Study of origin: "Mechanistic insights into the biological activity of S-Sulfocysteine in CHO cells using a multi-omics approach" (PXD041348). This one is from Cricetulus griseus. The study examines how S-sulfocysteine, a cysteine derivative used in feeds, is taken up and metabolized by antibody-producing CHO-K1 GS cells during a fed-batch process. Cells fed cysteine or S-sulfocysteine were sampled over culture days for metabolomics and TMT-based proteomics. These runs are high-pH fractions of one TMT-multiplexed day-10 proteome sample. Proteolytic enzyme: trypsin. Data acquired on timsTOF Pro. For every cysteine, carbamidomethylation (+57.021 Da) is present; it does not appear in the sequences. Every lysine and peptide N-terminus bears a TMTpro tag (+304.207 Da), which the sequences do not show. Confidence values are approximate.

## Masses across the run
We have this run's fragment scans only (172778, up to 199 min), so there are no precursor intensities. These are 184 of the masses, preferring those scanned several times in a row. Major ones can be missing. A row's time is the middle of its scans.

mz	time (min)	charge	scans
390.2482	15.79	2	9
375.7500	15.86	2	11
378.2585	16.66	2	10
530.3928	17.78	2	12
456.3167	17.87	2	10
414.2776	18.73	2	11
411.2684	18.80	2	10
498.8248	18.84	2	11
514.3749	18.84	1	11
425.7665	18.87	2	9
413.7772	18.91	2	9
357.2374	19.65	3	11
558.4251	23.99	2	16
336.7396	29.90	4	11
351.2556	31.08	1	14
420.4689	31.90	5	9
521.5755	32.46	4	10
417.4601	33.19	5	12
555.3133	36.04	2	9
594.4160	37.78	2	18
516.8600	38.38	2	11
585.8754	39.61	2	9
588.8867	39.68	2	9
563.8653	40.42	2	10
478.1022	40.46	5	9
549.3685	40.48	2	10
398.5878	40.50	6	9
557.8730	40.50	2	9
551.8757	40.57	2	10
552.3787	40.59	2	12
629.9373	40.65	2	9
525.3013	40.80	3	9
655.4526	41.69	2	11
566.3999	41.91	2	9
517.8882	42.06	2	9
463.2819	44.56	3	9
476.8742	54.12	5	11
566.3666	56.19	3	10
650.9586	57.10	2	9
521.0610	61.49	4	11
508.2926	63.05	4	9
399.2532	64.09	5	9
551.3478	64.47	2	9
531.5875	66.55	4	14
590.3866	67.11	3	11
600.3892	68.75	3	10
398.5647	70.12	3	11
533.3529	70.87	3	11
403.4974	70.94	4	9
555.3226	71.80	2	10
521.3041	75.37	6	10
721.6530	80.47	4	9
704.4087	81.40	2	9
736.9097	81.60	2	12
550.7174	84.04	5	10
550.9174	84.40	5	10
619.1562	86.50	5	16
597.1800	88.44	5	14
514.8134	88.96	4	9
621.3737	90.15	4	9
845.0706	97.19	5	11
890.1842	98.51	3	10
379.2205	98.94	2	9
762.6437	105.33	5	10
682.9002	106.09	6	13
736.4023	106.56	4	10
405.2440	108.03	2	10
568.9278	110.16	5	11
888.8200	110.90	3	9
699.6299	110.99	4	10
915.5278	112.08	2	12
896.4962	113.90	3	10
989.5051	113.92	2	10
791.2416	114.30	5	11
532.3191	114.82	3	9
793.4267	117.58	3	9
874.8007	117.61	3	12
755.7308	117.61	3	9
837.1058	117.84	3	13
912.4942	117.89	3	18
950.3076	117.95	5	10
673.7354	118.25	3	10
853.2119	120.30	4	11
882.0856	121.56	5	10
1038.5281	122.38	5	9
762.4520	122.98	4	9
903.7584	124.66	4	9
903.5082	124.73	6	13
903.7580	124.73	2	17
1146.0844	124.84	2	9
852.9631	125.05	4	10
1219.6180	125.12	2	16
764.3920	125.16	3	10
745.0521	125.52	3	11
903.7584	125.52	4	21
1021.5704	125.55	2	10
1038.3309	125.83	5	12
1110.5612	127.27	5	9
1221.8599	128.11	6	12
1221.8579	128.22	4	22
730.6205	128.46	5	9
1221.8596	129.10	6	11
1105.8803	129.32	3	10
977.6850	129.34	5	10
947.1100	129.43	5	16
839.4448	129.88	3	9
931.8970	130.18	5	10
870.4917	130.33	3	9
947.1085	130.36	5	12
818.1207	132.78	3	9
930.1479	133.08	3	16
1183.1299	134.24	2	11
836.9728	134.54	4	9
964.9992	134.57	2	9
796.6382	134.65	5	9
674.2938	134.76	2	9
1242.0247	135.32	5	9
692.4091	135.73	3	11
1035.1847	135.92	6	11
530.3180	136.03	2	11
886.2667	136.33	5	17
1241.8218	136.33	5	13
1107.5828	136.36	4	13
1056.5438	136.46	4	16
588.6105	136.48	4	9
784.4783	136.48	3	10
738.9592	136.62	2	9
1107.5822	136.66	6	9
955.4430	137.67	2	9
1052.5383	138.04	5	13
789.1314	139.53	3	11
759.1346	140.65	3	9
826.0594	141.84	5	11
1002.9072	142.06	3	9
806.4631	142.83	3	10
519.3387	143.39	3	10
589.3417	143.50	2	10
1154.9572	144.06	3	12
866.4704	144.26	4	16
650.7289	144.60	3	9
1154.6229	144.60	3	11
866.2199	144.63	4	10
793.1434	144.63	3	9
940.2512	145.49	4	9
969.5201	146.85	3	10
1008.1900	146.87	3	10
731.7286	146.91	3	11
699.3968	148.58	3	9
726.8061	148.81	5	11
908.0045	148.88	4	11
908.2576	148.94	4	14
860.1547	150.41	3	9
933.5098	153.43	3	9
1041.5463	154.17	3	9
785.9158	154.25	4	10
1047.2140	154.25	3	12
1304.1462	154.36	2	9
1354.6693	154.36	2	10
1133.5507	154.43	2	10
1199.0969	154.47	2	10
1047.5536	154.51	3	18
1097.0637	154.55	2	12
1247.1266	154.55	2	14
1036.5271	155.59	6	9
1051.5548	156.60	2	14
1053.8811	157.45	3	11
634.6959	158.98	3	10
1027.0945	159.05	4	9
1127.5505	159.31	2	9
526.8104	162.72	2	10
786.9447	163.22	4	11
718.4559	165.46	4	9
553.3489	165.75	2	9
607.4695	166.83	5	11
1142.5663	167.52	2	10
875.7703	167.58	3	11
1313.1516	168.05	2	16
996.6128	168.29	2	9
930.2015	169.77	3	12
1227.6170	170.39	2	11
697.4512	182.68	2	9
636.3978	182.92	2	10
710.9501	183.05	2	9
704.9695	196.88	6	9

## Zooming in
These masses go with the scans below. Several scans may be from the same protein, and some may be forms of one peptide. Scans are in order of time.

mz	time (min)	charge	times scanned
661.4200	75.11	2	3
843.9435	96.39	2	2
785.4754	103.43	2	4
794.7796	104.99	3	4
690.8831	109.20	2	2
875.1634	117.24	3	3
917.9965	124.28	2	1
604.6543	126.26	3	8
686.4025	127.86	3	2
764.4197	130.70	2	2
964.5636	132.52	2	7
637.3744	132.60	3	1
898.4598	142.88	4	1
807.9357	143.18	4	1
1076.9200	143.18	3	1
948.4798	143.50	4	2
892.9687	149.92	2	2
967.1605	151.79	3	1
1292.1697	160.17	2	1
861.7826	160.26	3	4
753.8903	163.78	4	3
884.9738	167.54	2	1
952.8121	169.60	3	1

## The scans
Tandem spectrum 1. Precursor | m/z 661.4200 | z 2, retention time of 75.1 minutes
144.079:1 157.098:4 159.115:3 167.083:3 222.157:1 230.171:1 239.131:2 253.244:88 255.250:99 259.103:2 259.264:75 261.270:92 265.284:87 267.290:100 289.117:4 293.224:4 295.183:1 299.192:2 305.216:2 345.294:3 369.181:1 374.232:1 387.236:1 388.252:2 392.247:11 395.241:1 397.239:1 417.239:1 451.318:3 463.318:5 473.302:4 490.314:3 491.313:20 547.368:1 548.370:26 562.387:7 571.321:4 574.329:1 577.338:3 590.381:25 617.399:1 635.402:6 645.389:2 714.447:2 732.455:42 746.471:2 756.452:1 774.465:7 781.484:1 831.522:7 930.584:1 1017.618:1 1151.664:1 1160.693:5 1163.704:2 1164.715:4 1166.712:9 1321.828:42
Candidates, best first:
1. SVVPSPK [0.99]
From: Tubulin beta-5 chain (TUBB5, P69893)
Labelled peaks:
144.079 1 unknown
157.098 4 unknown
159.115 3 unknown
167.083 3 unknown
222.157 1 unknown
230.171 1 unknown
239.131 2 unknown
253.244 88 unknown
255.250 99 unknown
259.103 2 unknown
259.264 75 unknown
261.270 92 unknown
265.284 87 unknown
267.290 100 unknown
289.117 4 unknown
293.224 4 unknown
295.183 1 unknown
299.192 2 unknown
305.216 2 unknown
345.294 3 unknown
369.181 1 unknown
374.232 1 unknown
387.236 1 unknown
388.252 2 unknown
392.247 11 b1
395.241 1 unknown
397.239 1 unknown
417.239 1 unknown
451.318 3 y1
463.318 5 a2
473.302 4 b2-H2O
490.314 3 unknown
491.313 20 b2
547.368 1 unknown
548.370 26 y2
562.387 7 a3
571.321 4 unknown
574.329 1 unknown
577.338 3 unknown
590.381 25 b3
617.399 1 unknown
635.402 6 y3
645.389 2 unknown
714.447 2 y4-H2O
732.455 42 y4
746.471 2 a5
756.452 1 b5-H2O
774.465 7 b5
781.484 1 unknown
831.522 7 y5
930.584 1 y6
1017.618 1 unknown
1151.664 1 unknown
1160.693 5 unknown
1163.704 2 unknown
1164.715 4 unknown
1166.712 9 unknown
1321.828 42 precursor

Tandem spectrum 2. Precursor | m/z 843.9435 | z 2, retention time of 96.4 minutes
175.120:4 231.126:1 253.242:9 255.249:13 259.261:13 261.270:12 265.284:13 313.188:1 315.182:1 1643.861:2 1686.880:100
Candidates, best first:
1. VSATMSGVTTCLR [0.60]
From: Tubulin beta-5 chain (TUBB5, P69893), if the peptide is right
Labelled peaks:
175.120 4 y1
231.126 1 unknown
253.242 9 unknown
255.249 13 unknown
259.261 13 unknown
261.270 12 unknown
265.284 13 unknown
313.188 1 unknown
315.182 1 unknown
1643.861 2 unknown
1686.880 100 precursor

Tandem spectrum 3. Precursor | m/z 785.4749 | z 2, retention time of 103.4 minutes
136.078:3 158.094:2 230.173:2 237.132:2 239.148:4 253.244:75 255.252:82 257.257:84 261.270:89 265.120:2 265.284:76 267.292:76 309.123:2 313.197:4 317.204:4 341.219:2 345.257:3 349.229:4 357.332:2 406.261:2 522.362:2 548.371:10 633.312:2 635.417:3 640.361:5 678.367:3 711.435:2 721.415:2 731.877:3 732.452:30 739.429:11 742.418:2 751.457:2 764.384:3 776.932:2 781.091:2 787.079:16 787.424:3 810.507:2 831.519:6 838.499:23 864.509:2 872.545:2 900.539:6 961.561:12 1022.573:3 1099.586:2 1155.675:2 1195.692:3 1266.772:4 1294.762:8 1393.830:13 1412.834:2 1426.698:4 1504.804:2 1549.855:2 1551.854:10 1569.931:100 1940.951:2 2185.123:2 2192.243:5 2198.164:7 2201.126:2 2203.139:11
Against scan 1, the neutral mass is about 248.11 Da heavier. Shared peaks include that scan's y2, y4 and y5. Shifted by that mass: scan 1's b1 to 640.361 (b3 here), b2 to 739.429 (b4 here), b3 to 838.499 (b5 here), b5 to 1022.573 (b7 here).
Candidates, best first:
1. TFSVVPSPK [0.80]
From: Tubulin beta-5 chain (TUBB5, P69893), if the peptide is right
Labelled peaks:
136.078 3 unknown
158.094 2 unknown
230.173 2 unknown
237.132 2 unknown
239.148 4 unknown
253.244 75 unknown
255.252 82 unknown
257.257 84 unknown
261.270 89 unknown
265.120 2 unknown
265.284 76 unknown
267.292 76 unknown
309.123 2 unknown
313.197 4 unknown
317.204 4 unknown
341.219 2 unknown
345.257 3 unknown
349.229 4 unknown
357.332 2 unknown
406.261 2 b1
522.362 2 unknown
548.371 10 y2
633.312 2 unknown
635.417 3 unknown
640.361 5 b3
678.367 3 unknown
711.435 2 a4
721.415 2 b4-H2O
731.877 3 unknown
732.452 30 y4
739.429 11 b4
742.418 2 unknown
751.457 2 unknown
764.384 3 unknown
776.932 2 unknown
781.091 2 unknown
787.079 16 unknown
787.424 3 unknown
810.507 2 a5
831.519 6 y5
838.499 23 b5
864.509 2 unknown
872.545 2 unknown
900.539 6 unknown
961.561 12 unknown
1022.573 3 b7
1099.586 2 unknown
1155.675 2 unknown
1195.692 3 unknown
1266.772 4 unknown
1294.762 8 unknown
1393.830 13 unknown
1412.834 2 unknown
1426.698 4 unknown
1504.804 2 unknown
1549.855 2 unknown
1551.854 10 unknown
1569.931 100 unknown
1940.951 2 unknown
2185.123 2 unknown
2192.243 5 unknown
2198.164 7 unknown
2201.126 2 unknown
2203.139 11 unknown

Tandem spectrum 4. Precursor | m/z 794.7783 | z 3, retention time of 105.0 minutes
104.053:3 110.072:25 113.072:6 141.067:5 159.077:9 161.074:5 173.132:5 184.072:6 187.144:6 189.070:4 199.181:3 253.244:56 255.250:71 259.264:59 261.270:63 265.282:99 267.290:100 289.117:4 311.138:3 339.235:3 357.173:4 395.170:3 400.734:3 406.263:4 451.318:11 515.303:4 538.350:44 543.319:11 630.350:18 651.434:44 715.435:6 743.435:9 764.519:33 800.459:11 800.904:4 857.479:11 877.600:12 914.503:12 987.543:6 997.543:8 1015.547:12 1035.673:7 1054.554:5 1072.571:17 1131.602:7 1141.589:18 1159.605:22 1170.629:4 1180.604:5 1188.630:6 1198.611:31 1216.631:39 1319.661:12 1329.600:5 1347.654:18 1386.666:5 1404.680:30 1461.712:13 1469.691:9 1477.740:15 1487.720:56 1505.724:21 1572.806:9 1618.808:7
Candidates, best first:
1. THSLGGGTGSGMGTLLISK [0.99]
From: Tubulin beta-5 chain (TUBB5, P69893)
Labelled peaks:
104.053 3 immonium M
110.072 25 immonium H
113.072 6 unknown
141.067 5 internal GT-H2O
159.077 9 internal GT
161.074 5 internal GM-CO
173.132 5 unknown
184.072 6 unknown
187.144 6 unknown
189.070 4 internal GM
199.181 3 unknown
253.244 56 unknown
255.250 71 unknown
259.264 59 unknown
261.270 63 unknown
265.282 99 unknown
267.290 100 unknown
289.117 4 unknown
311.138 3 unknown
339.235 3 unknown
357.173 4 unknown
395.170 3 unknown
400.734 3 b5(2+)
406.263 4 b1
451.318 11 y1
515.303 4 unknown
538.350 44 y2
543.319 11 b2
630.350 18 b3
651.434 44 y3
715.435 6 unknown
743.435 9 b4
764.519 33 y4
800.459 11 b5
800.904 4 b15-H2O(2+)
857.479 11 b6
877.600 12 y5
914.503 12 b7
987.543 6 unknown
997.543 8 b8-H2O
1015.547 12 b8
1035.673 7 y7
1054.554 5 b9-H2O
1072.571 17 b9
1131.602 7 a10
1141.589 18 b10-H2O
1159.605 22 b10
1170.629 4 unknown
1180.604 5 unknown
1188.630 6 a11
1198.611 31 b11-H2O
1216.631 39 b11
1319.661 12 a12
1329.600 5 unknown
1347.654 18 b12
1386.666 5 b13-H2O
1404.680 30 b13
1461.712 13 unknown
1469.691 9 unknown
1477.740 15 a14
1487.720 56 b14-H2O
1505.724 21 b14
1572.806 9 unknown
1618.808 7 b15

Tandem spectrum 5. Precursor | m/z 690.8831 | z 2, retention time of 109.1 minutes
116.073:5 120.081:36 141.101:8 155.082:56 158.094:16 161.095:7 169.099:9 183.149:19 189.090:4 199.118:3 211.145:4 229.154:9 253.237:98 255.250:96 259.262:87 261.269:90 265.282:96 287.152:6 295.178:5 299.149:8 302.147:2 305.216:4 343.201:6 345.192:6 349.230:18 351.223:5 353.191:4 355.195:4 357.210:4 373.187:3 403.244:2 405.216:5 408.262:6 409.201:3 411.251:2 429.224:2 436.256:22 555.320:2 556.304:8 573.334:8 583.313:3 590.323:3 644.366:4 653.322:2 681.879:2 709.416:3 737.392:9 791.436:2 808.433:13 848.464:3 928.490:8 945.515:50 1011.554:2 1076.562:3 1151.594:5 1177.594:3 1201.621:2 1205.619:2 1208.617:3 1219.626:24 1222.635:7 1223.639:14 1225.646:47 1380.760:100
Candidates, best first:
1. MPGFAPLTSR [0.99]
From: Tubulin beta-5 chain (TUBB5, P69893)
Labelled peaks:
116.073 5 unknown
120.081 36 immonium F
141.101 8 unknown
155.082 56 unknown
158.094 16 y1-NH3
161.095 7 unknown
169.099 9 unknown
183.149 19 unknown
189.090 4 unknown
199.118 3 unknown
211.145 4 unknown
229.154 9 unknown
253.237 98 unknown
255.250 96 unknown
259.262 87 unknown
261.269 90 unknown
265.282 96 unknown
287.152 6 unknown
295.178 5 unknown
299.149 8 unknown
302.147 2 unknown
305.216 4 intact tag
343.201 6 unknown
345.192 6 y3-H2O
349.230 18 unknown
351.223 5 unknown
353.191 4 unknown
355.195 4 unknown
357.210 4 unknown
373.187 3 unknown
403.244 2 unknown
405.216 5 unknown
408.262 6 a1
409.201 3 unknown
411.251 2 unknown
429.224 2 unknown
436.256 22 b1
555.320 2 y5-H2O
556.304 8 y5-NH3
573.334 8 y5
583.313 3 unknown
590.323 3 b3
644.366 4 y6
653.322 2 unknown
681.879 2 precursor-H2O(2+)
709.416 3 unknown
737.392 9 b4
791.436 2 y7
808.433 13 b5
848.464 3 y8
928.490 8 y9-NH3
945.515 50 y9
1011.554 2 unknown
1076.562 3 unknown
1151.594 5 unknown
1177.594 3 unknown
1201.621 2 unknown
1205.619 2 unknown
1208.617 3 unknown
1219.626 24 unknown
1222.635 7 unknown
1223.639 14 unknown
1225.646 47 unknown
1380.760 100 precursor

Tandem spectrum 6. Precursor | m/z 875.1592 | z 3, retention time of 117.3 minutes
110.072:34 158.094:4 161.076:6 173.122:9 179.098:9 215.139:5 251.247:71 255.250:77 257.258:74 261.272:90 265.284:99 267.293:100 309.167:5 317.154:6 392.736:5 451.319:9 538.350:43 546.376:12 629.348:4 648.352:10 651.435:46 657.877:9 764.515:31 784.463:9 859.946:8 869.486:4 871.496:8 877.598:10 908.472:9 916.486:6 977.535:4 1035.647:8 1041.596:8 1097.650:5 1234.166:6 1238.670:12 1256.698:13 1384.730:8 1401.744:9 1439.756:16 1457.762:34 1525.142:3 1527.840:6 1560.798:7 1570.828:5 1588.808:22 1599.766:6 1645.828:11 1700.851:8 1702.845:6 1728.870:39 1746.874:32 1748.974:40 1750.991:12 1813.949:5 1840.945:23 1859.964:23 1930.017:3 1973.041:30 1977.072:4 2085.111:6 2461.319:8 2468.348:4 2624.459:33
Compared with scan 4, this peptide measures about 241.14 Da heavier. The peaks in common include scan 4's y1, y2, y3, y4 and y5. Moved by the same mass: scan 4's b2 to 784.463 (b4 here), b3 to 871.496 (b5 here), b5 to 1041.596 (b7 here), b8 to 1256.698 (b10 here), b11 to 1457.762 (b13 here).
Candidates, best first:
1. QLTHSLGGGTGSGMGTLLISK [0.99]
From: Tubulin beta-5 chain (TUBB5, P69893)
Labelled peaks:
110.072 34 immonium H
158.094 4 unknown
161.076 6 unknown
173.122 9 unknown
179.098 9 unknown
215.139 5 unknown
251.247 71 unknown
255.250 77 unknown
257.258 74 unknown
261.272 90 unknown
265.284 99 unknown
267.293 100 unknown
309.167 5 unknown
317.154 6 unknown
392.736 5 b4(2+)
451.319 9 y1
538.350 43 y2
546.376 12 unknown
629.348 4 unknown
648.352 10 b11-H2O(2+)
651.435 46 y3
657.877 9 unknown
764.515 31 y4
784.463 9 b4
859.946 8 unknown
869.486 4 precursor-NH3(3+)
871.496 8 b5
877.598 10 y5
908.472 9 unknown
916.486 6 unknown
977.535 4 unknown
1035.647 8 unknown
1041.596 8 b7
1097.650 5 unknown
1234.166 6 unknown
1238.670 12 b10-H2O
1256.698 13 b10
1384.730 8 unknown
1401.744 9 unknown
1439.756 16 b13-H2O
1457.762 34 b13
1525.142 3 unknown
1527.840 6 unknown
1560.798 7 unknown
1570.828 5 unknown
1588.808 22 b14
1599.766 6 unknown
1645.828 11 b15
1700.851 8 unknown
1702.845 6 unknown
1728.870 39 b16-H2O
1746.874 32 b16
1748.974 40 unknown
1750.991 12 unknown
1813.949 5 unknown
1840.945 23 unknown
1859.964 23 b17
1930.017 3 unknown
1973.041 30 b18
1977.072 4 y18
2085.111 6 unknown
2461.319 8 unknown
2468.348 4 unknown
2624.459 33 unknown

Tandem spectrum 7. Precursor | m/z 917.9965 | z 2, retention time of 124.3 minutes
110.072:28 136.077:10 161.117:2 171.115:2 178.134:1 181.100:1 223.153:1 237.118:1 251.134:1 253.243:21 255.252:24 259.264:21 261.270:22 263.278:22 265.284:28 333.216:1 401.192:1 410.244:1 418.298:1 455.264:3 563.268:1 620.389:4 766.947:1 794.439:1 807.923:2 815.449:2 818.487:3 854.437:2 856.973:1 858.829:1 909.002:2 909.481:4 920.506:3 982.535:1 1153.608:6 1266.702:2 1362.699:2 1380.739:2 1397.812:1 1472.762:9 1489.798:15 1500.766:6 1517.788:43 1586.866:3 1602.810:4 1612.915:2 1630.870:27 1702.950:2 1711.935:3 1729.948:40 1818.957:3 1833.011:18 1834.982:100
Candidates, best first:
1. LTTPTYGDLNHLVS [0.99]
From: Tubulin beta-5 chain (TUBB5, P69893)
Labelled peaks:
110.072 28 immonium H
136.077 10 immonium Y
161.117 2 unknown
171.115 2 unknown
178.134 1 unknown
181.100 1 unknown
223.153 1 unknown
237.118 1 unknown
251.134 1 unknown
253.243 21 unknown
255.252 24 unknown
259.264 21 unknown
261.270 22 unknown
263.278 22 unknown
265.284 28 unknown
333.216 1 unknown
401.192 1 unknown
410.244 1 unknown
418.298 1 b1
455.264 3 y4
563.268 1 unknown
620.389 4 b3
766.947 1 unknown
794.439 1 unknown
807.923 2 unknown
815.449 2 unknown
818.487 3 b5
854.437 2 y8
856.973 1 b13-NH3(2+)
858.829 1 unknown
909.002 2 precursor-H2O(2+)
909.481 4 precursor-NH3(2+)
920.506 3 unknown
982.535 1 unknown
1153.608 6 b8
1266.702 2 b9
1362.699 2 b10-H2O
1380.739 2 b10
1397.812 1 unknown
1472.762 9 unknown
1489.798 15 a11
1500.766 6 b11-NH3
1517.788 43 b11
1586.866 3 unknown
1602.810 4 unknown
1612.915 2 unknown
1630.870 27 b12
1702.950 2 unknown
1711.935 3 b13-H2O
1729.948 40 b13
1818.957 3 unknown
1833.011 18 unknown
1834.982 100 precursor

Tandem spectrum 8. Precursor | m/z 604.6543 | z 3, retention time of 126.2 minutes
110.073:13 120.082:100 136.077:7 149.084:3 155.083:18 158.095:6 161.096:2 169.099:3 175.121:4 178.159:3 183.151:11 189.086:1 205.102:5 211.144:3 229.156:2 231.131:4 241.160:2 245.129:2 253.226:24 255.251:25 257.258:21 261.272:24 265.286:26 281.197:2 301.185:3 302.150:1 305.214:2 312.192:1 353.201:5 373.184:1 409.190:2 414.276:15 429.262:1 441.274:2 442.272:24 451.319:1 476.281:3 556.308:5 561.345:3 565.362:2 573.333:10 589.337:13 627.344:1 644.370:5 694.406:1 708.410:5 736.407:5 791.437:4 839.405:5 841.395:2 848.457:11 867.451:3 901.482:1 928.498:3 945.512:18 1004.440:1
Against scan 5, this peptide measures about 431.19 Da heavier. Shared peaks include that scan's y5, y6, y7, y8 and y9. Moved by the same mass: that scan's b1 to 867.451 (b4 here).
Candidates, best first:
1. HFFMPGFAPLTSR [0.99]
From: Tubulin beta-5 chain (TUBB5, P69893)
Labelled peaks:
110.073 13 immonium H
120.082 100 immonium F
136.077 7 unknown
149.084 3 unknown
155.083 18 unknown
158.095 6 unknown
161.096 2 unknown
169.099 3 unknown
175.121 4 y1
178.159 3 unknown
183.151 11 unknown
189.086 1 internal TS
205.102 5 unknown
211.144 3 internal PL
229.156 2 unknown
231.131 4 unknown
241.160 2 unknown
245.129 2 unknown
253.226 24 unknown
255.251 25 unknown
257.258 21 unknown
261.272 24 unknown
265.286 26 unknown
281.197 2 unknown
301.185 3 unknown
302.150 1 internal PGF
305.214 2 intact tag
312.192 1 internal PLT
353.201 5 unknown
373.184 1 internal PGFA
409.190 2 unknown
414.276 15 a1
429.262 1 unknown
441.274 2 unknown
442.272 24 b1
451.319 1 unknown
476.281 3 y4
556.308 5 y5-NH3
561.345 3 a2
565.362 2 unknown
573.333 10 y5
589.337 13 b2
627.344 1 y6-NH3
644.370 5 y6
694.406 1 unknown
708.410 5 a3
736.407 5 b3
791.437 4 y7
839.405 5 unknown
841.395 2 unknown
848.457 11 y8
867.451 3 b4
901.482 1 unknown
928.498 3 unknown
945.512 18 y9
1004.440 1 unknown

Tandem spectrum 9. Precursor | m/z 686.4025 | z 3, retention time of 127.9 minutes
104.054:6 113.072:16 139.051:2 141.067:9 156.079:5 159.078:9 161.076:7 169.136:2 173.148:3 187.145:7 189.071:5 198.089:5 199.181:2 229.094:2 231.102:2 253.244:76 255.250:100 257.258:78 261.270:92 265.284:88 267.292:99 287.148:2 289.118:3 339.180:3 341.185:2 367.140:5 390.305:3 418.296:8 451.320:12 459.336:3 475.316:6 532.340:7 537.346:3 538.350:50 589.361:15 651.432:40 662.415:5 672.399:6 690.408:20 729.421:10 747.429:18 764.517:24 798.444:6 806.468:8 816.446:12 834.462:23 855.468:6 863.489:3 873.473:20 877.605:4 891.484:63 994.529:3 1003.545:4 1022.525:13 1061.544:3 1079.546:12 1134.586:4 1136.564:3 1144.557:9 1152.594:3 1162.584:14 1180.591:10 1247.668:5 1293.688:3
Compared with scan 4, this peptide measures about 325.13 Da lighter. Recurring here: scan 4's y1, y2, y3, y4 and y5. Moved by the same mass: scan 4's b6 to 532.340 (b3 here), b7 to 589.361 (b4 here), b8 to 690.408 (b5 here), b9 to 747.429 (b6 here), b10 to 834.462 (b7 here).
Candidates, best first:
1. LGGGTGSGMGTLLISK [0.99]
From: Tubulin beta-5 chain (TUBB5, P69893)
Labelled peaks:
104.054 6 immonium M
113.072 16 unknown
139.051 2 unknown
141.067 9 unknown
156.079 5 unknown
159.078 9 unknown
161.076 7 unknown
169.136 2 unknown
173.148 3 unknown
187.145 7 unknown
189.071 5 unknown
198.089 5 unknown
199.181 2 unknown
229.094 2 unknown
231.102 2 unknown
253.244 76 unknown
255.250 100 unknown
257.258 78 unknown
261.270 92 unknown
265.284 88 unknown
267.292 99 unknown
287.148 2 unknown
289.118 3 unknown
339.180 3 unknown
341.185 2 unknown
367.140 5 unknown
390.305 3 a1
418.296 8 b1
451.320 12 y1
459.336 3 unknown
475.316 6 b2
532.340 7 b3
537.346 3 unknown
538.350 50 y2
589.361 15 b4
651.432 40 y3
662.415 5 a5
672.399 6 b5-H2O
690.408 20 b5
729.421 10 b6-H2O
747.429 18 b6
764.517 24 y4
798.444 6 unknown
806.468 8 a7
816.446 12 b7-H2O
834.462 23 b7
855.468 6 unknown
863.489 3 a8
873.473 20 b8-H2O
877.605 4 y5
891.484 63 b8
994.529 3 a9
1003.545 4 unknown
1022.525 13 b9
1061.544 3 b10-H2O
1079.546 12 b10
1134.586 4 unknown
1136.564 3 unknown
1144.557 9 unknown
1152.594 3 a11
1162.584 14 b11-H2O
1180.591 10 b11
1247.668 5 unknown
1293.688 3 unknown

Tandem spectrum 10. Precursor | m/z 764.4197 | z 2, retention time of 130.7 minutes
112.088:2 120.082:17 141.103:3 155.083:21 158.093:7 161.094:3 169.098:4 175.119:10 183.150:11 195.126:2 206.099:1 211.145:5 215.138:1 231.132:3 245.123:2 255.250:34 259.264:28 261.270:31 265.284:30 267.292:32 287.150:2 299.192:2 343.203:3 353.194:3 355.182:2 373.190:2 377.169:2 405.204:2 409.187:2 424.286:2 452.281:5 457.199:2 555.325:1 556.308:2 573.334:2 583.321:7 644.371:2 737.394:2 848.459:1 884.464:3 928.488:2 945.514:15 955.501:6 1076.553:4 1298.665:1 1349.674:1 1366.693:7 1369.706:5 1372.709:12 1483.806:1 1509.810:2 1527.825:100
Against scan 5, the neutral mass is about 147.07 Da heavier. The peaks in common include scan 5's y5, y6, y8 and y9. Shifted by that mass: scan 5's b1 to 583.321 (b2 here), b3 to 737.394 (b4 here), b4 to 884.464 (b5 here), b5 to 955.501 (b6 here).
Candidates, best first:
1. FMPGFAPLTSR [0.99]
From: Tubulin beta-5 chain (TUBB5, P69893)
Labelled peaks:
112.088 2 immonium R-NH3
120.082 17 immonium F
141.103 3 unknown
155.083 21 unknown
158.093 7 y1-NH3
161.094 3 unknown
169.098 4 unknown
175.119 10 y1
183.150 11 unknown
195.126 2 unknown
206.099 1 unknown
211.145 5 unknown
215.138 1 unknown
231.132 3 unknown
245.123 2 y2-NH3
255.250 34 unknown
259.264 28 unknown
261.270 31 unknown
265.284 30 unknown
267.292 32 unknown
287.150 2 unknown
299.192 2 unknown
343.203 3 unknown
353.194 3 unknown
355.182 2 unknown
373.190 2 unknown
377.169 2 unknown
405.204 2 unknown
409.187 2 unknown
424.286 2 a1
452.281 5 b1
457.199 2 unknown
555.325 1 a2
556.308 2 y5-NH3
573.334 2 y5
583.321 7 b2
644.371 2 y6
737.394 2 b4
848.459 1 y8
884.464 3 b5
928.488 2 y9-NH3
945.514 15 y9
955.501 6 b6
1076.553 4 y10
1298.665 1 unknown
1349.674 1 unknown
1366.693 7 unknown
1369.706 5 unknown
1372.709 12 unknown
1483.806 1 unknown
1509.810 2 unknown
1527.825 100 precursor

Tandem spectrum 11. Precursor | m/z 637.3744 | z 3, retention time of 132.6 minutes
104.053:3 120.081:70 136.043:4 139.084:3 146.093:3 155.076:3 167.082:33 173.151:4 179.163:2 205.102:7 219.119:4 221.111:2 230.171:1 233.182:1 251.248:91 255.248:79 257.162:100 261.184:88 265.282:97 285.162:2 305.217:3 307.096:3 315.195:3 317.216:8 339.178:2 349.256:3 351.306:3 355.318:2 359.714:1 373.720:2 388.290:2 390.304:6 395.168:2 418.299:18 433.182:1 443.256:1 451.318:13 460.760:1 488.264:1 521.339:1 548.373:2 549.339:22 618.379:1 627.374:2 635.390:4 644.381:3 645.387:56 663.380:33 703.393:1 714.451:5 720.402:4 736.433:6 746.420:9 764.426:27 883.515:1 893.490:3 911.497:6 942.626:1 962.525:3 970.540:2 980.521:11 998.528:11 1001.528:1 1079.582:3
Candidates, best first: no reliable match

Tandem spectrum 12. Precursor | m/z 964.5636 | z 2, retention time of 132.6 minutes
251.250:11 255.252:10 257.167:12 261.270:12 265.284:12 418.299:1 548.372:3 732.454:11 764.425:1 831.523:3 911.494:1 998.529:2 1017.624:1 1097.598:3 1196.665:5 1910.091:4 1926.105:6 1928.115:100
Relative to scan 1, this peptide measures about 606.29 Da heavier. Shared peaks include that scan's y2, y4 and y5. Moved by the same mass: scan 1's b1 to 998.529 (b6 here), b2 to 1097.598 (b7 here), b3 to 1196.665 (b8 here).
Candidates, best first:
1. IMNTFSVVPSPK [0.99]
From: Tubulin beta-5 chain (TUBB5, P69893)
Labelled peaks:
251.250 11 unknown
255.252 10 unknown
257.167 12 unknown
261.270 12 unknown
265.284 12 unknown
418.299 1 b1
548.372 3 y2
732.454 11 y4
764.425 1 b4
831.523 3 y5
911.494 1 b5
998.529 2 b6
1017.624 1 y7
1097.598 3 b7
1196.665 5 b8
1910.091 4 unknown
1926.105 6 unknown
1928.115 100 precursor

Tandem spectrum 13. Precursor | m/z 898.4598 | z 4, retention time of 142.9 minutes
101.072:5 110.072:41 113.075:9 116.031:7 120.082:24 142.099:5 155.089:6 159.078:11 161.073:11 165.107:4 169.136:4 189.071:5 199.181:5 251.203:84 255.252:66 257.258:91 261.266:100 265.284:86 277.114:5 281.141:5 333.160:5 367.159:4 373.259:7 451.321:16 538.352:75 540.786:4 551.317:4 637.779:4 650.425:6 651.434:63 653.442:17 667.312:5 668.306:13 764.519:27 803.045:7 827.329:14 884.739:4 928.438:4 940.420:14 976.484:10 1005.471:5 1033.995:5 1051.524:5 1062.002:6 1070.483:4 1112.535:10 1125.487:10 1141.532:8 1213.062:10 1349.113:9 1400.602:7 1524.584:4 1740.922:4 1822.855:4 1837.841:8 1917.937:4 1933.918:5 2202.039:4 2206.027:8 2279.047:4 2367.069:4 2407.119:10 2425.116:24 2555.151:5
Relative to scan 6, this peptide measures about 967.35 Da heavier. Shared peaks include scan 6's y1, y2, y3 and y4. Shifted by that mass: scan 6's b13 to 2425.116 (b21 here).
Candidates, best first:
1. SCDCLQGFQLTHSLGGGTGSGMGTLLISK [0.90]
From: Tubulin beta-5 chain (TUBB5, P69893)
Labelled peaks:
101.072 5 immonium Q
110.072 41 immonium H
113.075 9 unknown
116.031 7 unknown
120.082 24 immonium F
142.099 5 unknown
155.089 6 unknown
159.078 11 unknown
161.073 11 unknown
165.107 4 unknown
169.136 4 unknown
189.071 5 unknown
199.181 5 unknown
251.203 84 unknown
255.252 66 unknown
257.258 91 unknown
261.266 100 unknown
265.284 86 unknown
277.114 5 unknown
281.141 5 unknown
333.160 5 unknown
367.159 4 unknown
373.259 7 unknown
451.321 16 y1
538.352 75 y2
540.786 4 unknown
551.317 4 unknown
637.779 4 unknown
650.425 6 unknown
651.434 63 y3
653.442 17 unknown
667.312 5 b3
668.306 13 unknown
764.519 27 y4
803.045 7 unknown
827.329 14 b4
884.739 4 unknown
928.438 4 unknown
940.420 14 b5
976.484 10 b14(2+)
1005.471 5 unknown
1033.995 5 unknown
1051.524 5 unknown
1062.002 6 b17(2+)
1070.483 4 unknown
1112.535 10 b18(2+)
1125.487 10 b7
1141.532 8 unknown
1213.062 10 b21(2+)
1349.113 9 b24-NH3(2+)
1400.602 7 b9
1524.584 4 unknown
1740.922 4 unknown
1822.855 4 unknown
1837.841 8 unknown
1917.937 4 unknown
1933.918 5 b14-H2O
2202.039 4 unknown
2206.027 8 b18-H2O
2279.047 4 unknown
2367.069 4 unknown
2407.119 10 b21-H2O
2425.116 24 b21
2555.151 5 unknown

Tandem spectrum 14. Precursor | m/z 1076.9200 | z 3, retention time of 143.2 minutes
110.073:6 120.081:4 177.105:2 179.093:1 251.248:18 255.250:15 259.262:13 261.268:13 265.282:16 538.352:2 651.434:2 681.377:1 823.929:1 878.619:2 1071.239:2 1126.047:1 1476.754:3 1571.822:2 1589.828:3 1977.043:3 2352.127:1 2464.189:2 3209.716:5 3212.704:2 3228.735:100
Relative to scan 6, the neutral mass is about 605.28 Da heavier. Recurring here: scan 6's y2, y3 and y18. Shifted by that mass: scan 6's b5 to 1476.754 (b10 here), b16 to 2352.127 (b21 here).
Candidates, best first:
1. CLQGFQLTHSLGGGTGSGMGTLLISK [0.90]
From: Tubulin beta-5 chain (TUBB5, P69893)
Labelled peaks:
110.073 6 immonium H
120.081 4 immonium F
177.105 2 unknown
179.093 1 unknown
251.248 18 unknown
255.250 15 unknown
259.262 13 unknown
261.268 13 unknown
265.282 16 unknown
538.352 2 y2
651.434 2 y3
681.377 1 unknown
823.929 1 b12(2+)
878.619 2 unknown
1071.239 2 precursor-NH3(3+)
1126.047 1 b20(2+)
1476.754 3 b10
1571.822 2 b11-H2O
1589.828 3 b11
1977.043 3 y18
2352.127 1 b21
2464.189 2 unknown
3209.716 5 unknown
3212.704 2 unknown
3228.735 100 precursor

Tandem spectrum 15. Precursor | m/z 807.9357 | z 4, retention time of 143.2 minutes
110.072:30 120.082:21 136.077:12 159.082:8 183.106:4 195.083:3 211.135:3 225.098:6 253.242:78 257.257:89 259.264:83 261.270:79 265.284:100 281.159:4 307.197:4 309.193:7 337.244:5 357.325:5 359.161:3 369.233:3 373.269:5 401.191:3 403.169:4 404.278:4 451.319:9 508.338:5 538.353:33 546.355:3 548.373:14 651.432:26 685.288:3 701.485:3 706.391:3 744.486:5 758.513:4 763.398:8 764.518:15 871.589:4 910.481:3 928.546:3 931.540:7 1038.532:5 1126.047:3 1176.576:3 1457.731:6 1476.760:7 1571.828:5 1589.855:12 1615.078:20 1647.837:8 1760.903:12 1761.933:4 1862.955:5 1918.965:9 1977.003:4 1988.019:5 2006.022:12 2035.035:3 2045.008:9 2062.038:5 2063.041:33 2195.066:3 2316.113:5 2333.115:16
The same neutral mass as scan 14, at another charge and at about the same time. Recurring here: scan 14's b10, b11, b20(2+), y2 and y3.
Candidates, best first:
1. CLQGFQLTHSLGGGTGSGMGTLLISK [0.99]
From: Tubulin beta-5 chain (TUBB5, P69893)
Labelled peaks:
110.072 30 immonium H
120.082 21 immonium F
136.077 12 unknown
159.082 8 unknown
183.106 4 unknown
195.083 3 unknown
211.135 3 unknown
225.098 6 unknown
253.242 78 unknown
257.257 89 unknown
259.264 83 unknown
261.270 79 unknown
265.284 100 unknown
281.159 4 unknown
307.197 4 unknown
309.193 7 unknown
337.244 5 unknown
357.325 5 unknown
359.161 3 unknown
369.233 3 unknown
373.269 5 unknown
401.191 3 unknown
403.169 4 unknown
404.278 4 unknown
451.319 9 y1
508.338 5 unknown
538.353 33 y2
546.355 3 unknown
548.373 14 unknown
651.432 26 y3
685.288 3 unknown
701.485 3 unknown
706.391 3 b3
744.486 5 unknown
758.513 4 unknown
763.398 8 b4
764.518 15 y4
871.589 4 unknown
910.481 3 b5
928.546 3 unknown
931.540 7 unknown
1038.532 5 b6
1126.047 3 b20(2+)
1176.576 3 b21(2+)
1457.731 6 unknown
1476.760 7 b10
1571.828 5 b11-H2O
1589.855 12 b11
1615.078 20 unknown
1647.837 8 unknown
1760.903 12 b14
1761.933 4 unknown
1862.955 5 unknown
1918.965 9 b16
1977.003 4 unknown
1988.019 5 b17-H2O
2006.022 12 b17
2035.035 3 a18
2045.008 9 b18-H2O
2062.038 5 unknown
2063.041 33 b18
2195.066 3 unknown
2316.113 5 unknown
2333.115 16 unknown

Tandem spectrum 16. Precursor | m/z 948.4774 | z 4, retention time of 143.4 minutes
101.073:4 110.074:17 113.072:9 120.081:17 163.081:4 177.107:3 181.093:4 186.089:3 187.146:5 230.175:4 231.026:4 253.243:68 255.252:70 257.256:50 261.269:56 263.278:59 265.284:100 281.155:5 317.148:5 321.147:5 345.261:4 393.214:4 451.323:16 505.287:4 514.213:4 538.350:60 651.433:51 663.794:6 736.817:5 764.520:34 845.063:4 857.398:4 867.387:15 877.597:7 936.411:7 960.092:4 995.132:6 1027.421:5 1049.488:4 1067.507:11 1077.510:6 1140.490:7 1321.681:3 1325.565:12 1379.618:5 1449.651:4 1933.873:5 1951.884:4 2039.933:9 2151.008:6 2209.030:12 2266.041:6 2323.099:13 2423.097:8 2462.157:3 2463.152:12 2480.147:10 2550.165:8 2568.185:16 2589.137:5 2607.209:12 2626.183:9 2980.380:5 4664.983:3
Against scan 13, this peptide measures about 200.07 Da heavier. Shared peaks include that scan's y1, y2, y3 and y4. Shifted by that mass: that scan's b3 to 867.387 (b5 here), b4 to 1027.421 (b6 here), b5 to 1140.490 (b7 here), b7 to 1325.565 (b9 here).
Candidates, best first:
1. AESCDCLQGFQLTHSLGGGTGSGMGTLLISK [0.99]
From: Tubulin beta-5 chain (TUBB5, P69893)
Labelled peaks:
101.073 4 unknown
110.074 17 immonium H
113.072 9 unknown
120.081 17 immonium F
163.081 4 unknown
177.107 3 unknown
181.093 4 unknown
186.089 3 unknown
187.146 5 unknown
230.175 4 unknown
231.026 4 unknown
253.243 68 unknown
255.252 70 unknown
257.256 50 unknown
261.269 56 unknown
263.278 59 unknown
265.284 100 unknown
281.155 5 unknown
317.148 5 unknown
321.147 5 unknown
345.261 4 unknown
393.214 4 unknown
451.323 16 y1
505.287 4 b2
514.213 4 unknown
538.350 60 y2
651.433 51 y3
663.794 6 unknown
736.817 5 unknown
764.520 34 y4
845.063 4 unknown
857.398 4 unknown
867.387 15 b5
877.597 7 y5
936.411 7 unknown
960.092 4 unknown
995.132 6 unknown
1027.421 5 b6
1049.488 4 unknown
1067.507 11 b16-H2O(2+)
1077.510 6 unknown
1140.490 7 b7
1321.681 3 unknown
1325.565 12 b9
1379.618 5 unknown
1449.651 4 unknown
1933.873 5 b14-H2O
1951.884 4 b14
2039.933 9 unknown
2151.008 6 unknown
2209.030 12 b17
2266.041 6 b18
2323.099 13 b19
2423.097 8 unknown
2462.157 3 unknown
2463.152 12 b21-H2O
2480.147 10 unknown
2550.165 8 b22-H2O
2568.185 16 b22
2589.137 5 unknown
2607.209 12 b23-H2O
2626.183 9 unknown
2980.380 5 unknown
4664.983 3 unknown

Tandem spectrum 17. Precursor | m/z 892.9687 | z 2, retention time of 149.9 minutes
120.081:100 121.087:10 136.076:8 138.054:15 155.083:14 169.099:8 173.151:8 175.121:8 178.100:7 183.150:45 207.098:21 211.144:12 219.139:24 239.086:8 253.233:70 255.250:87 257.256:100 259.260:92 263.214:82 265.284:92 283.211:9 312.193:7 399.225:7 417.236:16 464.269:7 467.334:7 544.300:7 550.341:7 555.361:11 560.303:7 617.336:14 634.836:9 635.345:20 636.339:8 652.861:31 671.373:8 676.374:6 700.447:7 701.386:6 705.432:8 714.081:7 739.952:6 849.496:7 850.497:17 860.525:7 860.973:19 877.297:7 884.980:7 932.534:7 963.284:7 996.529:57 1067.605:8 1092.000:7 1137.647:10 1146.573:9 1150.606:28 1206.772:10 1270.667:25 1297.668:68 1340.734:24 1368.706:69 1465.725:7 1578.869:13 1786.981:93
Candidates, best first:
1. LHFFM(+15.99)PGFAPLTS [0.99]
From: Tubulin beta-5 chain (TUBB5, P69893)
Labelled peaks:
120.081 100 immonium F
121.087 10 unknown
136.076 8 unknown
138.054 15 unknown
155.083 14 unknown
169.099 8 unknown
173.151 8 unknown
175.121 8 unknown
178.100 7 unknown
183.150 45 unknown
207.098 21 y2
211.144 12 unknown
219.139 24 unknown
239.086 8 unknown
253.233 70 unknown
255.250 87 unknown
257.256 100 unknown
259.260 92 unknown
263.214 82 unknown
265.284 92 unknown
283.211 9 unknown
312.193 7 internal PLT
399.225 7 y4-H2O
417.236 16 y4
464.269 7 unknown
467.334 7 unknown
544.300 7 unknown
550.341 7 unknown
555.361 11 b2
560.303 7 unknown
617.336 14 y6-H2O
634.836 9 unknown
635.345 20 y6
636.339 8 unknown
652.861 31 unknown
671.373 8 unknown
676.374 6 unknown
700.447 7 unknown
701.386 6 unknown
705.432 8 unknown
714.081 7 unknown
739.952 6 unknown
849.496 7 b4
850.497 17 unknown
860.525 7 unknown
860.973 19 precursor-CH4SO(2+)
877.297 7 unknown
884.980 7 unknown
932.534 7 b5-CH4SO
963.284 7 unknown
996.529 57 b5
1067.605 8 unknown
1092.000 7 unknown
1137.647 10 unknown
1146.573 9 unknown
1150.606 28 b7
1206.772 10 unknown
1270.667 25 unknown
1297.668 68 b8
1340.734 24 unknown
1368.706 69 b9
1465.725 7 unknown
1578.869 13 b11
1786.981 93 unknown

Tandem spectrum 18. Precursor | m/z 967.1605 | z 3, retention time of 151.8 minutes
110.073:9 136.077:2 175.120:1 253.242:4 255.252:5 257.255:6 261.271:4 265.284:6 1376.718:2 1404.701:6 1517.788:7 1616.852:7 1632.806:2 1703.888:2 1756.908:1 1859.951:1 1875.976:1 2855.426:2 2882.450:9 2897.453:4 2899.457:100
Candidates, best first:
1. TTPTYGDLNHLVSATMSGVTTCLR [0.90]
From: Tubulin beta-5 chain (TUBB5, P69893)
Labelled peaks:
110.073 9 immonium H
136.077 2 immonium Y
175.120 1 y1
253.242 4 unknown
255.252 5 unknown
257.255 6 unknown
261.271 4 unknown
265.284 6 unknown
1376.718 2 a10
1404.701 6 b10
1517.788 7 b11
1616.852 7 b12
1632.806 2 y15
1703.888 2 b13
1756.908 1 b14-H2O
1859.951 1 y17
1875.976 1 b15
2855.426 2 unknown
2882.450 9 unknown
2897.453 4 unknown
2899.457 100 precursor

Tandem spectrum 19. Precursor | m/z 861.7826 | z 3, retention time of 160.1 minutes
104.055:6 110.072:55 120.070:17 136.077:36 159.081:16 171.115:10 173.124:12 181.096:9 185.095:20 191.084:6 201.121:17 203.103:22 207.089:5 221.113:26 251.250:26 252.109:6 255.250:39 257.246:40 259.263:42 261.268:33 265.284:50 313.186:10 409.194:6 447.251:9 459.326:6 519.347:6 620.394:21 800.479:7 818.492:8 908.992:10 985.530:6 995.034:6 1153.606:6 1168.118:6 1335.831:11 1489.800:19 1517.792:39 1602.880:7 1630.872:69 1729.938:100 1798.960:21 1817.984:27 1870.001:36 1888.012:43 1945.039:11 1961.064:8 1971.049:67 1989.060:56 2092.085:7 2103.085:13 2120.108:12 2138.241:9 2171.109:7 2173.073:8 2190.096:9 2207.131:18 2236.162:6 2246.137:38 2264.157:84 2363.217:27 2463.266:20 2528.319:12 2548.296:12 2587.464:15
Compared with scan 7, the neutral mass is about 748.35 Da heavier. Shared peaks include that scan's b3, b5, b8, b11, b12 and b13.
Candidates, best first:
1. LTTPTYGDLNHLVSATMSGVTT [0.99]
From: Tubulin beta-5 chain (TUBB5, P69893)
Labelled peaks:
104.055 6 immonium M
110.072 55 immonium H
120.070 17 unknown
136.077 36 immonium Y
159.081 16 unknown
171.115 10 unknown
173.124 12 unknown
181.096 9 unknown
185.095 20 unknown
191.084 6 unknown
201.121 17 unknown
203.103 22 y2-H2O
207.089 5 unknown
221.113 26 y2
251.250 26 unknown
252.109 6 internal NH
255.250 39 unknown
257.246 40 unknown
259.263 42 unknown
261.268 33 unknown
265.284 50 unknown
313.186 10 unknown
409.194 6 unknown
447.251 9 unknown
459.326 6 unknown
519.347 6 b2
620.394 21 b3
800.479 7 b5-H2O
818.492 8 b5
908.992 10 b14(2+)
985.530 6 unknown
995.034 6 b16(2+)
1153.606 6 b8
1168.118 6 unknown
1335.831 11 unknown
1489.800 19 a11
1517.792 39 b11
1602.880 7 a12
1630.872 69 b12
1729.938 100 b13
1798.960 21 b14-H2O
1817.984 27 unknown
1870.001 36 b15-H2O
1888.012 43 b15
1945.039 11 unknown
1961.064 8 a16
1971.049 67 b16-H2O
1989.060 56 b16
2092.085 7 unknown
2103.085 13 b17-NH3
2120.108 12 b17
2138.241 9 unknown
2171.109 7 unknown
2173.073 8 unknown
2190.096 9 b18-NH3
2207.131 18 b18
2236.162 6 a19
2246.137 38 b19-H2O
2264.157 84 b19
2363.217 27 b20
2463.266 20 unknown
2528.319 12 unknown
2548.296 12 unknown
2587.464 15 unknown

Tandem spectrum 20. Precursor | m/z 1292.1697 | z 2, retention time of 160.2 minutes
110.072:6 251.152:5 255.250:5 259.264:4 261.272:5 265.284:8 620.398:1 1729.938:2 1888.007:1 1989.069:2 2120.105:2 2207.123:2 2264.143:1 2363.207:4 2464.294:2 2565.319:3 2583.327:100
Same neutral mass as scan 19, at another charge and at about the same time. Shared peaks include scan 19's b3, b13, b15, b16, b17, b18, b19 and b20.
Candidates, best first:
1. LTTPTYGDLNHLVSATMSGVTT [0.90]
From: Tubulin beta-5 chain (TUBB5, P69893)
Labelled peaks:
110.072 6 immonium H
251.152 5 unknown
255.250 5 unknown
259.264 4 unknown
261.272 5 unknown
265.284 8 unknown
620.398 1 b3
1729.938 2 b13
1888.007 1 b15
1989.069 2 b16
2120.105 2 b17
2207.123 2 b18
2264.143 1 b19
2363.207 4 b20
2464.294 2 b21
2565.319 3 unknown
2583.327 100 precursor

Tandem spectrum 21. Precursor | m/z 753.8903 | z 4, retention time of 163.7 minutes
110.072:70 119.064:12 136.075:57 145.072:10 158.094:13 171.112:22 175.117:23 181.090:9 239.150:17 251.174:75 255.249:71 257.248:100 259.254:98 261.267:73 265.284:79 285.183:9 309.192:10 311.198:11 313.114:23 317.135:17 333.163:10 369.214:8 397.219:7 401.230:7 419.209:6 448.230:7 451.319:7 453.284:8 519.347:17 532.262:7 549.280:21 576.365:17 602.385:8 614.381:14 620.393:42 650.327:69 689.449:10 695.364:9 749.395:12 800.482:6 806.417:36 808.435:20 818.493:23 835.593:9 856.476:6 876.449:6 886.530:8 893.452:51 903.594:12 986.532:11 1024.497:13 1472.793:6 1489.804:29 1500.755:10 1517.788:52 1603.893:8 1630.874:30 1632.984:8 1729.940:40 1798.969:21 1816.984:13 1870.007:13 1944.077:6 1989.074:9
Relative to scan 18, this peptide measures about 113.07 Da heavier. The peaks in common include scan 18's y1. Moved by the same mass: scan 18's b10 to 1517.788 (b11 here), b11 to 1630.874 (b12 here), b12 to 1729.940 (b13 here), b13 to 1816.984 (b14 here), b15 to 1989.074 (b16 here).
Candidates, best first:
1. LTTPTYGDLNHLVSATMSGVTTCLR [0.99]
From: Tubulin beta-5 chain (TUBB5, P69893)
Labelled peaks:
110.072 70 immonium H
119.064 12 unknown
136.075 57 immonium Y
145.072 10 unknown
158.094 13 y1-NH3
171.112 22 unknown
175.117 23 y1
181.090 9 unknown
239.150 17 unknown
251.174 75 unknown
255.249 71 unknown
257.248 100 unknown
259.254 98 unknown
261.267 73 unknown
265.284 79 unknown
285.183 9 unknown
309.192 10 unknown
311.198 11 unknown
313.114 23 unknown
317.135 17 unknown
333.163 10 unknown
369.214 8 unknown
397.219 7 unknown
401.230 7 unknown
419.209 6 unknown
448.230 7 y3
451.319 7 unknown
453.284 8 unknown
519.347 17 b2
532.262 7 unknown
549.280 21 y4
576.365 17 unknown
602.385 8 b3-H2O
614.381 14 unknown
620.393 42 b3
650.327 69 y5
689.449 10 unknown
695.364 9 unknown
749.395 12 y6
800.482 6 b5-H2O
806.417 36 y7
808.435 20 unknown
818.493 23 b5
835.593 9 unknown
856.476 6 b13-H2O(2+)
876.449 6 unknown
886.530 8 unknown
893.452 51 y8
903.594 12 unknown
986.532 11 unknown
1024.497 13 y9
1472.793 6 unknown
1489.804 29 a11
1500.755 10 b11-NH3
1517.788 52 b11
1603.893 8 unknown
1630.874 30 b12
1632.984 8 unknown
1729.940 40 b13
1798.969 21 b14-H2O
1816.984 13 b14
1870.007 13 b15-H2O
1944.077 6 unknown
1989.074 9 b16

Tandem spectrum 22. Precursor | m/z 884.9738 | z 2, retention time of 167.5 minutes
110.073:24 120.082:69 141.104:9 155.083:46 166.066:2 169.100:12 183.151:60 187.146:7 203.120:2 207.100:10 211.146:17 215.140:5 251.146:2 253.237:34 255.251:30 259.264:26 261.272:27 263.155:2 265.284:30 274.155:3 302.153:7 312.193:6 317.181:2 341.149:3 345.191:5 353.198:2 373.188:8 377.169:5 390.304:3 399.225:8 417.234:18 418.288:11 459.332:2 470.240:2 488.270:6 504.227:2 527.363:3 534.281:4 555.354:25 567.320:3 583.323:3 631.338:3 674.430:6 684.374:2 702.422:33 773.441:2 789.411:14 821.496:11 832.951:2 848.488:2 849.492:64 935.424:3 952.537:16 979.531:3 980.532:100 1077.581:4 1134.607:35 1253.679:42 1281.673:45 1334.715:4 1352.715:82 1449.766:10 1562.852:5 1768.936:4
Relative to scan 17, this peptide measures about 15.99 Da lighter. Recurring here: scan 17's b2, b4, y2 and y4. Moved by the same mass: scan 17's b5 to 980.532, b7 to 1134.607, b8 to 1281.673, b9 to 1352.715, b11 to 1562.852.
Candidates, best first:
1. LHFFMPGFAPLTS [0.99]
From: Tubulin beta-5 chain (TUBB5, P69893)
Labelled peaks:
110.073 24 immonium H
120.082 69 immonium F
141.104 9 unknown
155.083 46 internal PG
166.066 2 unknown
169.100 12 unknown
183.151 60 unknown
187.146 7 unknown
203.120 2 unknown
207.100 10 y2
211.146 17 unknown
215.140 5 internal LT
251.146 2 unknown
253.237 34 unknown
255.251 30 unknown
259.264 26 unknown
261.272 27 unknown
263.155 2 unknown
265.284 30 unknown
274.155 3 unknown
302.153 7 unknown
312.193 6 internal PLT
317.181 2 unknown
341.149 3 unknown
345.191 5 unknown
353.198 2 unknown
373.188 8 internal PGFA
377.169 5 unknown
390.304 3 a1
399.225 8 y4-H2O
417.234 18 y4
418.288 11 unknown
459.332 2 unknown
470.240 2 internal PGFAP
488.270 6 y5
504.227 2 unknown
527.363 3 a2
534.281 4 unknown
555.354 25 b2
567.320 3 unknown
583.323 3 internal PGFAPL
631.338 3 unknown
674.430 6 a3
684.374 2 unknown
702.422 33 b3
773.441 2 unknown
789.411 14 y8
821.496 11 a4
832.951 2 unknown
848.488 2 unknown
849.492 64 b4
935.424 3 unknown
952.537 16 a5
979.531 3 unknown
980.532 100 b5
1077.581 4 b6
1134.607 35 b7
1253.679 42 a8
1281.673 45 b8
1334.715 4 b9-H2O
1352.715 82 b9
1449.766 10 b10
1562.852 5 b11
1768.936 4 precursor

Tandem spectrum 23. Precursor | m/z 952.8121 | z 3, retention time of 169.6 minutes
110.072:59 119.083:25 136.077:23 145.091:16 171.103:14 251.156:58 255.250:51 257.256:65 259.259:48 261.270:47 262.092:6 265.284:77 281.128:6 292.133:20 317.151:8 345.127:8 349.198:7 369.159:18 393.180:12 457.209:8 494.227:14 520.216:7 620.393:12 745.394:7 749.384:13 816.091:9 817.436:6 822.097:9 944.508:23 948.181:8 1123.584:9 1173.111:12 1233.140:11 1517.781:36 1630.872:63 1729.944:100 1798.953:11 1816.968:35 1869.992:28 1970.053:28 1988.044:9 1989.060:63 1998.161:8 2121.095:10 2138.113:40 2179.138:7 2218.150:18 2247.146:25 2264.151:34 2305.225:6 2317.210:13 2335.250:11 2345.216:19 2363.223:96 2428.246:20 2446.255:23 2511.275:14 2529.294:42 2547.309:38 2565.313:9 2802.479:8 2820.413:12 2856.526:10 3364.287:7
Relative to scan 21, this peptide measures about 156.12 Da lighter. Shared peaks include that scan's b3, b11, b12, b13, b14 and b16.
Candidates, best first:
1. LTTPTYGDLNHLVSATMSGVTTCL [0.75]
From: Tubulin beta-5 chain (TUBB5, P69893), if the peptide is right
Labelled peaks:
110.072 59 immonium H
119.083 25 unknown
136.077 23 immonium Y
145.091 16 unknown
171.103 14 unknown
251.156 58 unknown
255.250 51 unknown
257.256 65 unknown
259.259 48 unknown
261.270 47 unknown
262.092 6 unknown
265.284 77 unknown
281.128 6 unknown
292.133 20 y2
317.151 8 unknown
345.127 8 unknown
349.198 7 unknown
369.159 18 unknown
393.180 12 y3
457.209 8 unknown
494.227 14 y4
520.216 7 unknown
620.393 12 b3
745.394 7 unknown
749.384 13 unknown
816.091 9 unknown
817.436 6 unknown
822.097 9 unknown
944.508 23 b15(2+)
948.181 8 unknown
1123.584 9 b19-H2O(2+)
1173.111 12 b20-H2O(2+)
1233.140 11 unknown
1517.781 36 b11
1630.872 63 b12
1729.944 100 b13
1798.953 11 b14-H2O
1816.968 35 b14
1869.992 28 b15-H2O
1970.053 28 unknown
1988.044 9 unknown
1989.060 63 b16
1998.161 8 unknown
2121.095 10 unknown
2138.113 40 unknown
2179.138 7 unknown
2218.150 18 unknown
2247.146 25 unknown
2264.151 34 b19
2305.225 6 unknown
2317.210 13 unknown
2335.250 11 unknown
2345.216 19 b20-H2O
2363.223 96 b20
2428.246 20 unknown
2446.255 23 b21-H2O
2511.275 14 unknown
2529.294 42 unknown
2547.309 38 b22-H2O
2565.313 9 b22
2802.479 8 unknown
2820.413 12 unknown
2856.526 10 unknown
3364.287 7 unknown

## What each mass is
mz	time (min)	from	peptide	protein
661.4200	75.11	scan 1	SVVPSPK	TUBB5
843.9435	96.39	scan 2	VSATMSGVTTCLR (uncertain)	TUBB5, if the peptide is right
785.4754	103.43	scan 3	TFSVVPSPK (uncertain)	TUBB5, if the peptide is right
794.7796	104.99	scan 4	THSLGGGTGSGMGTLLISK	TUBB5
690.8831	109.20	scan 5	MPGFAPLTSR	TUBB5
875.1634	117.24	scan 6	QLTHSLGGGTGSGMGTLLISK	TUBB5
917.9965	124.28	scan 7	LTTPTYGDLNHLVS	TUBB5
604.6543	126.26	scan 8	HFFMPGFAPLTSR	TUBB5
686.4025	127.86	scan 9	LGGGTGSGMGTLLISK	TUBB5
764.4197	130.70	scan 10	FMPGFAPLTSR	TUBB5
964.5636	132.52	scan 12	IMNTFSVVPSPK	TUBB5
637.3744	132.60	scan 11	unknown	-
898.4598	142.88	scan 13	SCDCLQGFQLTHSLGGGTGSGMGTLLISK	TUBB5
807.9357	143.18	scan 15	CLQGFQLTHSLGGGTGSGMGTLLISK	TUBB5
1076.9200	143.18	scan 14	CLQGFQLTHSLGGGTGSGMGTLLISK	TUBB5
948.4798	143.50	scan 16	AESCDCLQGFQLTHSLGGGTGSGMGTLLISK	TUBB5
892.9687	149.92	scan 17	LHFFM(+15.99)PGFAPLTS	TUBB5
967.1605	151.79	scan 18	TTPTYGDLNHLVSATMSGVTTCLR	TUBB5
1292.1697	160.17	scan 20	LTTPTYGDLNHLVSATMSGVTT	TUBB5
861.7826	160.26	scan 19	LTTPTYGDLNHLVSATMSGVTT	TUBB5
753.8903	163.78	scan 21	LTTPTYGDLNHLVSATMSGVTTCLR	TUBB5
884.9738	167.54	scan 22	LHFFMPGFAPLTS	TUBB5
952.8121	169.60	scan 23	LTTPTYGDLNHLVSATMSGVTTCL (uncertain)	TUBB5, if the peptide is right

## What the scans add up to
- Scans 1, 4, 5, 6, 7, 8, 9, 10, 12, 13, 14, 15, 16, 17, 18, 19, 20, 21 and 22: 16 peptides of Tubulin beta-5 chain (TUBB5, P69893). These scans cover residues 124-154, 163-174, 217-241 and 263-276 of its 444 residues. Scans 2, 3 and 23 may belong here too.